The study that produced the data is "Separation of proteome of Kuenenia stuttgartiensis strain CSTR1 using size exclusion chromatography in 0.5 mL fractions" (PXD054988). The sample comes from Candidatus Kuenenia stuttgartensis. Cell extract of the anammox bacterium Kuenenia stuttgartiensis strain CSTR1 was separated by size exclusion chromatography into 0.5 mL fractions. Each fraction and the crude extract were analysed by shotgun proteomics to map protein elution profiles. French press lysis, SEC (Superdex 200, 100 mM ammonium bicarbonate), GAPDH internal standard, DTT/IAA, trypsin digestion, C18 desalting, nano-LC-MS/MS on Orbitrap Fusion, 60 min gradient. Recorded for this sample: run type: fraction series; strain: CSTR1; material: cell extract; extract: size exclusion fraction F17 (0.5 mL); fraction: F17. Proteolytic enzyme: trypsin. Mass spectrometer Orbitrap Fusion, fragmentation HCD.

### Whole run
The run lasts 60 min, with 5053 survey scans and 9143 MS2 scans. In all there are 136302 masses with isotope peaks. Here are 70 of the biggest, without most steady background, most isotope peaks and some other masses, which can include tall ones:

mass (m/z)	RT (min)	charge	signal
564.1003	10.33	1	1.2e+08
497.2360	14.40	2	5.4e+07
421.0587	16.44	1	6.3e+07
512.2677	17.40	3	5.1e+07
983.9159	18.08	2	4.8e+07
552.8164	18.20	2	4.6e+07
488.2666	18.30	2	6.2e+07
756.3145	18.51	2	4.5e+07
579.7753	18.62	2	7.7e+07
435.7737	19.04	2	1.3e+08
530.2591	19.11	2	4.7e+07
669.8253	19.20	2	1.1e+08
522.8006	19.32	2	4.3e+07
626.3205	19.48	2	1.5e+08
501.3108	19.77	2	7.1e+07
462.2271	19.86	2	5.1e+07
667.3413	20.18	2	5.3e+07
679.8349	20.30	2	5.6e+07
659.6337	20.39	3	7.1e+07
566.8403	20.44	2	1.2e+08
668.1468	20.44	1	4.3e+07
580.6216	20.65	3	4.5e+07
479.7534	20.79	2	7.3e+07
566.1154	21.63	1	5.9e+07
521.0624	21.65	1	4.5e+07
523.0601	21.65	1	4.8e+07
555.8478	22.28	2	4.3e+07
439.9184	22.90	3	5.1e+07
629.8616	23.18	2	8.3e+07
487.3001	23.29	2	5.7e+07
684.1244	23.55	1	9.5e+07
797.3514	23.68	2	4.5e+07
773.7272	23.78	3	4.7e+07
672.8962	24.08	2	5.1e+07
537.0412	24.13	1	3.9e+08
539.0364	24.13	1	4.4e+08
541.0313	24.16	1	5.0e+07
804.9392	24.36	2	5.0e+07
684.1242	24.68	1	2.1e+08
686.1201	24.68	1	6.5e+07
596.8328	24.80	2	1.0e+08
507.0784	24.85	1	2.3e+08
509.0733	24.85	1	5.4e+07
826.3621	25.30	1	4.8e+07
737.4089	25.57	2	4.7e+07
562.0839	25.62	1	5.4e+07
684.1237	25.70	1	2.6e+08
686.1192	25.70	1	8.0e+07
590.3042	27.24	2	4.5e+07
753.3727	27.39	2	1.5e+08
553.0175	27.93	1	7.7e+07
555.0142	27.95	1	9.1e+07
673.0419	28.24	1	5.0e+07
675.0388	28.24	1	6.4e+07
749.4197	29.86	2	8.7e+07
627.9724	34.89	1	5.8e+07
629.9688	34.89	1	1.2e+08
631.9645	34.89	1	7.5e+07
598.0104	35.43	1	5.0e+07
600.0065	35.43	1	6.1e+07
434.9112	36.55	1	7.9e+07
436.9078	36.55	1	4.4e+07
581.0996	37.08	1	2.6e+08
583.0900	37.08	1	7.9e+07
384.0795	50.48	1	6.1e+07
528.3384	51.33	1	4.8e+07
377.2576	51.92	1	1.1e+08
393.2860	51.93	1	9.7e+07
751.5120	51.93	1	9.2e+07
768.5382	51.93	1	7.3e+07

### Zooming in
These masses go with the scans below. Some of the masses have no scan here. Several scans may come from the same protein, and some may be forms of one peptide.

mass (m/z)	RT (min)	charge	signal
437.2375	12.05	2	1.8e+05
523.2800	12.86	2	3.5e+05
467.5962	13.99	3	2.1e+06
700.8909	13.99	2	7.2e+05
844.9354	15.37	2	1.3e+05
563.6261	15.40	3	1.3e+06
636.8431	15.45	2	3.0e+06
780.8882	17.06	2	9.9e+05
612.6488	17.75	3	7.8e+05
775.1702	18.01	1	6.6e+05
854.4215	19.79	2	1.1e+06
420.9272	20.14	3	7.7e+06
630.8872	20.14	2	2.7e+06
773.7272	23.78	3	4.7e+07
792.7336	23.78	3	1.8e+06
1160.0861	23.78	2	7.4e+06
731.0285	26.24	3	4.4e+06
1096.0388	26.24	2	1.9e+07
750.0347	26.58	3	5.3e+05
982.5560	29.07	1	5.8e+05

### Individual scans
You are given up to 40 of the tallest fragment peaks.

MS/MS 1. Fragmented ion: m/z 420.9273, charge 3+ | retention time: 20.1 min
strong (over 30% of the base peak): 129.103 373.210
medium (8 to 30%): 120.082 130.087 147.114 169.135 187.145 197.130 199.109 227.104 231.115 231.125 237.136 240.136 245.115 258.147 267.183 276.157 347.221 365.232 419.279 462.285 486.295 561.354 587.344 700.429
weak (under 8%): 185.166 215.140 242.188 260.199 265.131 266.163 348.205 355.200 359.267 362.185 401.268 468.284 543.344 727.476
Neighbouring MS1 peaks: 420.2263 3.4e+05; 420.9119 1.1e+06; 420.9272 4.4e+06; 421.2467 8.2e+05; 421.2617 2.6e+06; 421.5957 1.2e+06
Interpreted peaks:
147.11 y_1+
276.16 y_2+
373.21 y_3+
486.30 y_4+
587.34 y_5+
700.43 y_6+
266.16 b_2+
365.23 b_3+
462.29 b_4+
561.35 b_5+
129.10 y_1-H2O+
130.09 y_1-NH3+
258.15 y_2-H2O+
355.20 y_3-H2O+
468.28 y_4-H2O+
347.22 b_3-H2O+
348.21 b_3-NH3+
543.34 b_5-H2O+
169.14 int(VP-CO)
187.15 int(IT-CO)
197.13 int(VP)
199.11 int(PE-CO)
215.14 int(IT)
227.10 int(PE)
237.14 int(HV)
Suggested sequence: KHVPVITLPEK
Reliability: almost certain, 99%
Other candidates: none

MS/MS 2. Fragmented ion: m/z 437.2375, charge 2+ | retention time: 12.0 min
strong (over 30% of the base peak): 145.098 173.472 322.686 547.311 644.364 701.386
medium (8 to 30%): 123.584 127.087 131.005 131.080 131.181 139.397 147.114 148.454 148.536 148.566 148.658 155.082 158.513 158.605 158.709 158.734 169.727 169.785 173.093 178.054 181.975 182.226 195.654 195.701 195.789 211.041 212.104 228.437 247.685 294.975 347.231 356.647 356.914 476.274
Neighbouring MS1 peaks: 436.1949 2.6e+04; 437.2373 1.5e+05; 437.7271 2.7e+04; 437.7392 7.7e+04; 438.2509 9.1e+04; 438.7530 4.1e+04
Interpreted peaks:
147.11 y_1+
347.23 y_3+
476.27 y_4+
547.31 y_5+
644.36 y_6+
322.69 y_6++
701.39 y_7+
173.09 b_2+
155.08 b_2-H2O+
212.10 b_3-H2O+
145.10 a_2+
Suggested sequence: ATGPAETVK
Reliability: almost certain, 99%
Other candidates: none

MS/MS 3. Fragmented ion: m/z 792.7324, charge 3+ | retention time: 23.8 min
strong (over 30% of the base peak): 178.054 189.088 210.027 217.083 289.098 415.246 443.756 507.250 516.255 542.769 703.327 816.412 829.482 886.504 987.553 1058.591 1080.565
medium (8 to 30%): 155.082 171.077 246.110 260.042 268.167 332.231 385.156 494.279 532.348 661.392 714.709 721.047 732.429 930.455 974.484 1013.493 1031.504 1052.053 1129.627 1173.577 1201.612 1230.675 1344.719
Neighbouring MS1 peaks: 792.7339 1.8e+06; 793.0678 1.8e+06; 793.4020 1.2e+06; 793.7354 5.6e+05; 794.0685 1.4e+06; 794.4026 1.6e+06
Interpreted peaks:
332.23 y_2+
532.35 y_4+
661.39 y_5+
732.43 y_6+
829.48 y_7+
415.25 y_7++
886.50 y_8+
443.76 y_8++
987.55 y_9+
494.28 y_9++
1058.59 y_10+
1129.63 y_11+
1230.68 y_12+
1344.72 y_13+
1080.57 y_20++
217.08 b_2+
189.09 a_2+
155.08 int(PG)
268.17 int(PGL)
289.10 int(C(+57.02)Q)
703.33 int(PGLFC(+57.02)Q)
Suggested sequence: SEPGLFC(+57.02)QINTAATGPAETVK(+57.02)K
Reliability: more likely than not, 70%
Other candidates: SEPGLFC(+57.02)QINTAATGPAETVKK(+57.02) [less likely, 5%]; something unlisted [less likely, 25%]

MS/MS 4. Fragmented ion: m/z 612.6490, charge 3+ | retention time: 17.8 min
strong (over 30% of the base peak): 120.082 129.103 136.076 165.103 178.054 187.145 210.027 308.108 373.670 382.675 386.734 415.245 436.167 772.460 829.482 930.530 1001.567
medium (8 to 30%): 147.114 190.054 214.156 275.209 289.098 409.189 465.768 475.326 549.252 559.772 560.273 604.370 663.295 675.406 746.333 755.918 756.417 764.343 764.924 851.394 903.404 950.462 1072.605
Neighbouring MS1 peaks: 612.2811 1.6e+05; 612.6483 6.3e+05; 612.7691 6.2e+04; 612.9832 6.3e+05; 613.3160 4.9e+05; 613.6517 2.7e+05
Interpreted peaks:
147.11 y_1+
275.21 y_2+
475.33 y_4+
604.37 y_5+
675.41 y_6+
772.46 y_7+
386.73 y_7++
829.48 y_8+
415.25 y_8++
930.53 y_9+
465.77 y_9++
1001.57 y_10+
1072.61 y_11+
764.92 y_15++
308.11 b_2+
436.17 b_3+
549.25 b_4+
663.30 b_5+
764.34 b_6+
129.10 y_1-H2O+
755.92 y_15-H2O++
756.42 y_15-NH3++
746.33 b_6-H2O+
289.10 int(C(+57.02)Q)
120.08 Imm-F
Suggested sequence: FC(+57.02)QINTAATGPAETVKK
Reliability: almost certain, 99%
Other candidates: none

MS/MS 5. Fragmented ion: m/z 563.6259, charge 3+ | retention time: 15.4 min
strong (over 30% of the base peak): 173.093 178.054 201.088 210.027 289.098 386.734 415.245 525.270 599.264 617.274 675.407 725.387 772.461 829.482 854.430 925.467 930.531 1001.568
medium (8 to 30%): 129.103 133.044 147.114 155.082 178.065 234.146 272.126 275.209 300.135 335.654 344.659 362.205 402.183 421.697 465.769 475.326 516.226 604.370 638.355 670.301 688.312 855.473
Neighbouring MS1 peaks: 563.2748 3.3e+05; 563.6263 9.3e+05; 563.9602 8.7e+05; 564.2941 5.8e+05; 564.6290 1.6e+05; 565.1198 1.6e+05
Relative to scan 4, the neutral mass is about 147.07 Da lighter. Recurring here: that scan's y_6+, y_7+, y_7++, y_8+, y_8++, y_9+, y_9++ and y_10+. Moved by the same mass: that scan's b_3+ to 289.10 (b_2+ here), b_4+ to 402.18 (b_3+ here), b_5+ to 516.23 (b_4+ here), b_6+ to 617.27 (b_5+ here).
Interpreted peaks:
147.11 y_1+
275.21 y_2+
475.33 y_4+
604.37 y_5+
675.41 y_6+
772.46 y_7+
386.73 y_7++
829.48 y_8+
415.25 y_8++
930.53 y_9+
465.77 y_9++
1001.57 y_10+
289.10 b_2+
402.18 b_3+
516.23 b_4+
617.27 b_5+
688.31 b_6+
129.10 y_1-H2O+
599.26 b_5-H2O+
670.30 b_6-H2O+
133.04 a_1+
155.08 int(GP)
173.09 int(TA)
201.09 int(AE)
Suggested sequence: C(+57.02)QINTAATGPAETVKK
Reliability: almost certain, 99%
Other candidates: none

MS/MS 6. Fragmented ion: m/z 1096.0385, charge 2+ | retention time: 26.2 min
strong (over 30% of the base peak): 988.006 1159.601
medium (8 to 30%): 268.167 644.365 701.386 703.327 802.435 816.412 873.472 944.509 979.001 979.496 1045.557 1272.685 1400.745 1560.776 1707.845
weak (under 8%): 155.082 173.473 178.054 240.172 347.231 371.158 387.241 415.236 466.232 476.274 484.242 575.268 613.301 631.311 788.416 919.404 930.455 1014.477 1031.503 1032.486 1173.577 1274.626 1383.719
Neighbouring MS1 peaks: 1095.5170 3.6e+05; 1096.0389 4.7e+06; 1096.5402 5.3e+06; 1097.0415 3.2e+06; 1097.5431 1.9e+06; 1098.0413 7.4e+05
Relative to scan 2, this peptide measures about 1317.60 Da heavier. Recurring here: scan 2's y_3+, y_4+, y_6+ and y_7+.
Interpreted peaks:
347.23 y_3+
476.27 y_4+
644.37 y_6+
701.39 y_7+
802.44 y_8+
873.47 y_9+
944.51 y_10+
1045.56 y_11+
1159.60 y_12+
1272.69 y_13+
1400.75 y_14+
1560.78 y_15+
1707.85 y_16+
988.01 y_19++
371.16 b_4+
484.24 b_5+
631.31 b_6+
919.40 b_8+
1032.49 b_9+
1383.72 y_14-NH3+
979.00 y_19-H2O++
979.50 y_19-NH3++
466.23 b_5-H2O+
613.30 b_6-H2O+
1014.48 b_9-H2O+
155.08 int(PG)
268.17 int(PGL)
415.24 int(PGLF)
575.27 int(PGLFC(+57.02))
703.33 int(PGLFC(+57.02)Q)
Suggested sequence: SEPGLFC(+57.02)QINTAATGPAETVK
Reliability: almost certain, 99%
Other candidates: none

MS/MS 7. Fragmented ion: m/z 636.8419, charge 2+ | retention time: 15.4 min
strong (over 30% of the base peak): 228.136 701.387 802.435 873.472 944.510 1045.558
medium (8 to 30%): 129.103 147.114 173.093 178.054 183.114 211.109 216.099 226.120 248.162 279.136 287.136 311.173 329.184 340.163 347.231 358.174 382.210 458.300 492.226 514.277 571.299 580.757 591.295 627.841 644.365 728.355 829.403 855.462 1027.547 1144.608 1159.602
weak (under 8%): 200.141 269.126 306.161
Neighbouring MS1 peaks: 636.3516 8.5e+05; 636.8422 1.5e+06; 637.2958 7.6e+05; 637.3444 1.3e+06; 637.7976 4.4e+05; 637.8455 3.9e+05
Relative to scan 2, the neutral mass is about 399.21 Da heavier. Recurring here: scan 2's y_1+, y_3+, y_6+ and y_7+.
Interpreted peaks:
147.11 y_1+
347.23 y_3+
644.37 y_6+
701.39 y_7+
802.44 y_8+
873.47 y_9+
944.51 y_10+
1045.56 y_11+
1159.60 y_12+
228.14 b_2+
329.18 b_3+
129.10 y_1-H2O+
855.46 y_9-H2O+
1027.55 y_11-H2O+
514.28 y_11-H2O++
571.30 y_12-H2O++
211.11 b_2-NH3+
311.17 b_3-H2O+
382.21 b_4-H2O+
200.14 a_2+
627.84 p-H2O++
173.09 int(TA)
216.10 int(NT)
226.12 int(GPA)
269.13 int(NTA-H2O)
287.14 int(NTA)
358.17 int(NTAA)
Suggested sequence: INTAATGPAETVK
Reliability: almost certain, 99%
Other candidates: none

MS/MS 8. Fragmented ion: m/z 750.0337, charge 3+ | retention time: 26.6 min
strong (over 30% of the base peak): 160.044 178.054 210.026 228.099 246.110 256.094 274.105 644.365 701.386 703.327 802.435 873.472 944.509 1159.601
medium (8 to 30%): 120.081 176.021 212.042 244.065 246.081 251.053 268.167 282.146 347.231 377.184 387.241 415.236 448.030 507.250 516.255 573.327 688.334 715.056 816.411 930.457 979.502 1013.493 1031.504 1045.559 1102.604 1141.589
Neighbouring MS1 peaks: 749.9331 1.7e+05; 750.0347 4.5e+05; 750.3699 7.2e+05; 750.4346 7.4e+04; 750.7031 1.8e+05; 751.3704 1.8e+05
Compared with scan 6, this peptide measures about 57.02 Da heavier. The peaks in common include that scan's y_3+, y_6+, y_7+, y_8+, y_9+, y_10+, y_11+ and y_12+. Shifted by that mass: scan 6's b_6+ to 688.33.
Interpreted peaks:
347.23 y_3+
644.37 y_6+
701.39 y_7+
802.44 y_8+
873.47 y_9+
944.51 y_10+
1045.56 y_11+
1159.60 y_12+
274.11 b_2+
688.33 b_6+
1141.59 y_12-H2O+
979.50 y_19-NH3++
256.09 b_2-H2O+
246.11 a_2+
268.17 int(PGL)
415.24 int(PGLF)
703.33 int(PGLFC(+57.02)Q)
120.08 Imm-F
Suggested sequence: (+57.02)-SEPGLFC(+57.02)QINTAATGPAETVK
Reliability: more likely than not, 65%
Other candidates: something unlisted [less likely, 35%]

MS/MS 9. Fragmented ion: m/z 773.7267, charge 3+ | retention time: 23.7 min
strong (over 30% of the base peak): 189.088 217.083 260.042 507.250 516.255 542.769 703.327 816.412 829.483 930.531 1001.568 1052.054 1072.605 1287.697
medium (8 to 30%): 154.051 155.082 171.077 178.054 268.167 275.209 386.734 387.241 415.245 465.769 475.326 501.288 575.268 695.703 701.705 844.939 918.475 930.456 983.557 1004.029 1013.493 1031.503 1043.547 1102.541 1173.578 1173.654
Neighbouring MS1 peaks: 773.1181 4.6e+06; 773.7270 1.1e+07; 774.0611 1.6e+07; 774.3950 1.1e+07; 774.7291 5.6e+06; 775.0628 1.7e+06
Compared with scan 6, this peptide measures about 128.10 Da heavier. Moved by the same mass: that scan's y_3+ to 475.33 (y_4+ here), y_7+ to 829.48 (y_8+ here), y_8+ to 930.53 (y_9+ here), y_9+ to 1001.57 (y_10+ here), y_10+ to 1072.61 (y_11+ here).
Interpreted peaks:
275.21 y_2+
475.33 y_4+
386.73 y_7++
829.48 y_8+
415.25 y_8++
930.53 y_9+
465.77 y_9++
1001.57 y_10+
501.29 y_10++
1072.61 y_11+
1173.65 y_12+
1287.70 y_13+
844.94 y_16++
918.48 y_17++
1052.05 y_20++
701.71 y_20+++
217.08 b_2+
983.56 y_10-H2O+
1043.55 y_20-NH3++
189.09 a_2+
155.08 int(PG)
268.17 int(PGL)
575.27 int(PGLFC(+57.02))
703.33 int(PGLFC(+57.02)Q)
Suggested sequence: SEPGLFC(+57.02)QINTAATGPAETVKK
Reliability: almost certain, 99%
Other candidates: none

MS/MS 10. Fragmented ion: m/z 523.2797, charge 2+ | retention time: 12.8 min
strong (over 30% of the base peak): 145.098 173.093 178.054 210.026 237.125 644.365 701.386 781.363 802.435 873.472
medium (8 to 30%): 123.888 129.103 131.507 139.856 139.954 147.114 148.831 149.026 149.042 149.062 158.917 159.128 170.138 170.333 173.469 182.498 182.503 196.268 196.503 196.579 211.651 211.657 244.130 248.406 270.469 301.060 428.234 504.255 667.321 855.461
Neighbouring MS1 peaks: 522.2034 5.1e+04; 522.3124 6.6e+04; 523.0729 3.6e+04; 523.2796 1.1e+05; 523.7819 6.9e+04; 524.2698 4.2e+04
Compared with scan 2, this peptide measures about 172.08 Da heavier. Shared peaks include scan 2's y_1+, y_6+ and y_7+.
Interpreted peaks:
147.11 y_1+
644.37 y_6+
701.39 y_7+
802.44 y_8+
873.47 y_9+
173.09 b_2+
244.13 b_3+
129.10 y_1-H2O+
855.46 y_9-H2O+
428.23 y_9-H2O++
145.10 a_2+
Suggested sequence: TAATGPAETVK
Reliability: almost certain, 99%
Other candidates: none

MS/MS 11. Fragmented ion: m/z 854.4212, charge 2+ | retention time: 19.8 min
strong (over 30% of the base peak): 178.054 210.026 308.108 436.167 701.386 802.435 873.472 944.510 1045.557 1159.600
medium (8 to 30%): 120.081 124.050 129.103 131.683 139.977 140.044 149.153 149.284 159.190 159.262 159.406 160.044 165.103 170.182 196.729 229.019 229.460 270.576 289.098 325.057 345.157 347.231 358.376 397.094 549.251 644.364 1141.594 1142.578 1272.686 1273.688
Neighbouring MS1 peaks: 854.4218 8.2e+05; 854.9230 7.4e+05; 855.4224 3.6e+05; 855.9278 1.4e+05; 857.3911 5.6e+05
Relative to scan 4, the neutral mass is about 128.10 Da lighter. The peaks in common include that scan's b_2+, b_3+ and b_4+. Shifted by that mass: that scan's y_4+ to 347.23 (y_3+ here), y_7+ to 644.36 (y_6+ here), y_8+ to 701.39 (y_7+ here), y_9+ to 802.44 (y_8+ here), y_10+ to 873.47 (y_9+ here).
Interpreted peaks:
347.23 y_3+
644.36 y_6+
701.39 y_7+
802.44 y_8+
873.47 y_9+
944.51 y_10+
1045.56 y_11+
1159.60 y_12+
1272.69 y_13+
308.11 b_2+
436.17 b_3+
549.25 b_4+
129.10 y_1-H2O+
1141.59 y_12-H2O+
1142.58 y_12-NH3+
289.10 int(C(+57.02)Q)
120.08 Imm-F
1273.69 y_13+ isotope
Suggested sequence: FC(+57.02)QINTAATGPAETVK
Reliability: almost certain, 99%
Other candidates: none

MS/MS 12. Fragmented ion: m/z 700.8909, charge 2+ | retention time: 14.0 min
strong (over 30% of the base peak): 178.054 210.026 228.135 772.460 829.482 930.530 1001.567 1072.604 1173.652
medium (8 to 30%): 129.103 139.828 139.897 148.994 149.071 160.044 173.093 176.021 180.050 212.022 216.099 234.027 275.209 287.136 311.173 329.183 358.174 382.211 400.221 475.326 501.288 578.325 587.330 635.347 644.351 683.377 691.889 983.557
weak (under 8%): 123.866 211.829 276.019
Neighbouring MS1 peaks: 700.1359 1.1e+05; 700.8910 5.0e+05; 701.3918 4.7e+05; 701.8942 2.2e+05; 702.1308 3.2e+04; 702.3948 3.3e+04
Against scan 7, the neutral mass is about 128.10 Da heavier. The peaks in common include that scan's b_2+ and b_3+. Moved by the same mass: that scan's y_1+ to 275.21 (y_2+ here), y_3+ to 475.33 (y_4+ here), y_6+ to 772.46 (y_7+ here), y_7+ to 829.48 (y_8+ here), y_8+ to 930.53 (y_9+ here).
Interpreted peaks:
275.21 y_2+
475.33 y_4+
772.46 y_7+
829.48 y_8+
930.53 y_9+
1001.57 y_10+
501.29 y_10++
1072.60 y_11+
1173.65 y_12+
587.33 y_12++
644.35 y_13++
228.14 b_2+
329.18 b_3+
400.22 b_4+
129.10 y_1-H2O+
983.56 y_10-H2O+
578.33 y_12-H2O++
635.35 y_13-H2O++
311.17 b_3-H2O+
382.21 b_4-H2O+
691.89 p-H2O++
173.09 int(TA)
216.10 int(NT)
287.14 int(NTA)
358.17 int(NTAA)
Suggested sequence: INTAATGPAETVKK
Reliability: almost certain, 99%
Other candidates: none

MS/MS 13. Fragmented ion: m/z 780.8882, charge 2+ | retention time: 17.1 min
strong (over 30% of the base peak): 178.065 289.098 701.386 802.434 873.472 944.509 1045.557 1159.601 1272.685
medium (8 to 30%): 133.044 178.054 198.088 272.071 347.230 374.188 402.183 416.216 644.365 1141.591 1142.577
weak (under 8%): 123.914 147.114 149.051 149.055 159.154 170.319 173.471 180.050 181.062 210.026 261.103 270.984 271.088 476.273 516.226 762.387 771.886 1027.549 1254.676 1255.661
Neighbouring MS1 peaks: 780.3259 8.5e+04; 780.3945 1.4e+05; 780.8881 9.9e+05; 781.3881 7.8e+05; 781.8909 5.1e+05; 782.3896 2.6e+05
Relative to scan 5, the neutral mass is about 128.09 Da lighter. The peaks in common include scan 5's b_2+, b_3+, b_4+ and y_1+. Moved by the same mass: scan 5's y_4+ to 347.23 (y_3+ here), y_5+ to 476.27 (y_4+ here), y_7+ to 644.37 (y_6+ here), y_8+ to 701.39 (y_7+ here), y_9+ to 802.43 (y_8+ here).
Interpreted peaks:
147.11 y_1+
347.23 y_3+
476.27 y_4+
644.37 y_6+
701.39 y_7+
802.43 y_8+
873.47 y_9+
944.51 y_10+
1045.56 y_11+
1159.60 y_12+
1272.69 y_13+
289.10 b_2+
402.18 b_3+
516.23 b_4+
1027.55 y_11-H2O+
1141.59 y_12-H2O+
1142.58 y_12-NH3+
1254.68 y_13-H2O+
1255.66 y_13-NH3+
271.09 b_2-H2O+
272.07 b_2-NH3+
133.04 a_1+
261.10 a_2+
374.19 a_3+
771.89 p-H2O++
Suggested sequence: C(+57.02)QINTAATGPAETVK
Reliability: almost certain, 99%
Other candidates: none

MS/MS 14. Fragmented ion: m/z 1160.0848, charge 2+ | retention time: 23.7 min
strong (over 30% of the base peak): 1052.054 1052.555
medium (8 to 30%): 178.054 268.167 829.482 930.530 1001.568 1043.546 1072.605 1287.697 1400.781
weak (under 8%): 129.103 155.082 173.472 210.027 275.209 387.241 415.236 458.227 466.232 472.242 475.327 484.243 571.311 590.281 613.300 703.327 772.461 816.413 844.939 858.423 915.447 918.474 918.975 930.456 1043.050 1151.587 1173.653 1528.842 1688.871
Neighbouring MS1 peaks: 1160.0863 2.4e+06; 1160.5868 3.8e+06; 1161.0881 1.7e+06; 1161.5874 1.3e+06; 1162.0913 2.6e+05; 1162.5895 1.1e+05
Same neutral mass as scan 9, in a different charge state and at about the same time. Recurring here: scan 9's y_9+, y_10+, y_11+, y_12+, y_13+, y_16++, y_17++ and y_20++.
Interpreted peaks:
275.21 y_2+
475.33 y_4+
772.46 y_7+
829.48 y_8+
930.53 y_9+
1001.57 y_10+
1072.61 y_11+
1173.65 y_12+
1287.70 y_13+
1400.78 y_14+
1528.84 y_15+
1688.87 y_16+
844.94 y_16++
918.47 y_17++
1052.05 y_20++
484.24 b_5+
129.10 y_1-H2O+
1043.05 y_20-H2O++
1043.55 y_20-NH3++
466.23 b_5-H2O+
613.30 b_6-H2O+
1151.59 p-NH3++
155.08 int(PG)
268.17 int(PGL)
415.24 int(PGLF)
703.33 int(PGLFC(+57.02)Q)
918.98 y_17++ isotope
1052.56 y_20++ isotope
Suggested sequence: SEPGLFC(+57.02)QINTAATGPAETVKK
Reliability: almost certain, 99%
Other candidates: none

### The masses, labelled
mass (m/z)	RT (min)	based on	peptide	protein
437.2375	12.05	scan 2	ATGPAETVK	Putative superoxide reductase (Q1PVQ5)
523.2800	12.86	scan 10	TAATGPAETVK	Putative superoxide reductase (Q1PVQ5)
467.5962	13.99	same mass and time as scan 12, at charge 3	INTAATGPAETVKK	Putative superoxide reductase (Q1PVQ5)
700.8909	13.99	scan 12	INTAATGPAETVKK	Putative superoxide reductase (Q1PVQ5)
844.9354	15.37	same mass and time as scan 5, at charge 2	C(+57.02)QINTAATGPAETVKK	Putative superoxide reductase (Q1PVQ5)
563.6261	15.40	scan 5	C(+57.02)QINTAATGPAETVKK	Putative superoxide reductase (Q1PVQ5)
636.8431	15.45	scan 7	INTAATGPAETVK	Putative superoxide reductase (Q1PVQ5)
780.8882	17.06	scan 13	C(+57.02)QINTAATGPAETVK	Putative superoxide reductase (Q1PVQ5)
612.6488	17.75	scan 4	FC(+57.02)QINTAATGPAETVKK	Putative superoxide reductase (Q1PVQ5)
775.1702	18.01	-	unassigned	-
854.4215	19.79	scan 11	FC(+57.02)QINTAATGPAETVK	Putative superoxide reductase (Q1PVQ5)
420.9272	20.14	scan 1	KHVPVITLPEK	Putative superoxide reductase (Q1PVQ5)
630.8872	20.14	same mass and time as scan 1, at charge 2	KHVPVITLPEK	Putative superoxide reductase (Q1PVQ5)
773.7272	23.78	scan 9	SEPGLFC(+57.02)QINTAATGPAETVKK	Putative superoxide reductase (Q1PVQ5)
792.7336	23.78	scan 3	SEPGLFC(+57.02)QINTAATGPAETVK(+57.02)K (uncertain)	Putative superoxide reductase (Q1PVQ5), if the peptide is right
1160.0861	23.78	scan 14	SEPGLFC(+57.02)QINTAATGPAETVKK	Putative superoxide reductase (Q1PVQ5)
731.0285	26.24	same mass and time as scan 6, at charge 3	SEPGLFC(+57.02)QINTAATGPAETVK	Putative superoxide reductase (Q1PVQ5)
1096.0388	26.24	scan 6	SEPGLFC(+57.02)QINTAATGPAETVK	Putative superoxide reductase (Q1PVQ5)
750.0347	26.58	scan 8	(+57.02)-SEPGLFC(+57.02)QINTAATGPAETVK (uncertain)	Putative superoxide reductase (Q1PVQ5), if the peptide is right
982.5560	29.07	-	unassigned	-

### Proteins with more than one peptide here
- Scans 1, 2, 4, 5, 6, 7, 9, 10, 11, 12, 13 and 14: 11 peptides of Putative superoxide reductase (KsCSTR_48350, Q1PVQ5, Kuenenia stuttgartiensis). These scans cover residues 2-33 of its 121 residues. Scans 3 and 8 may belong here too.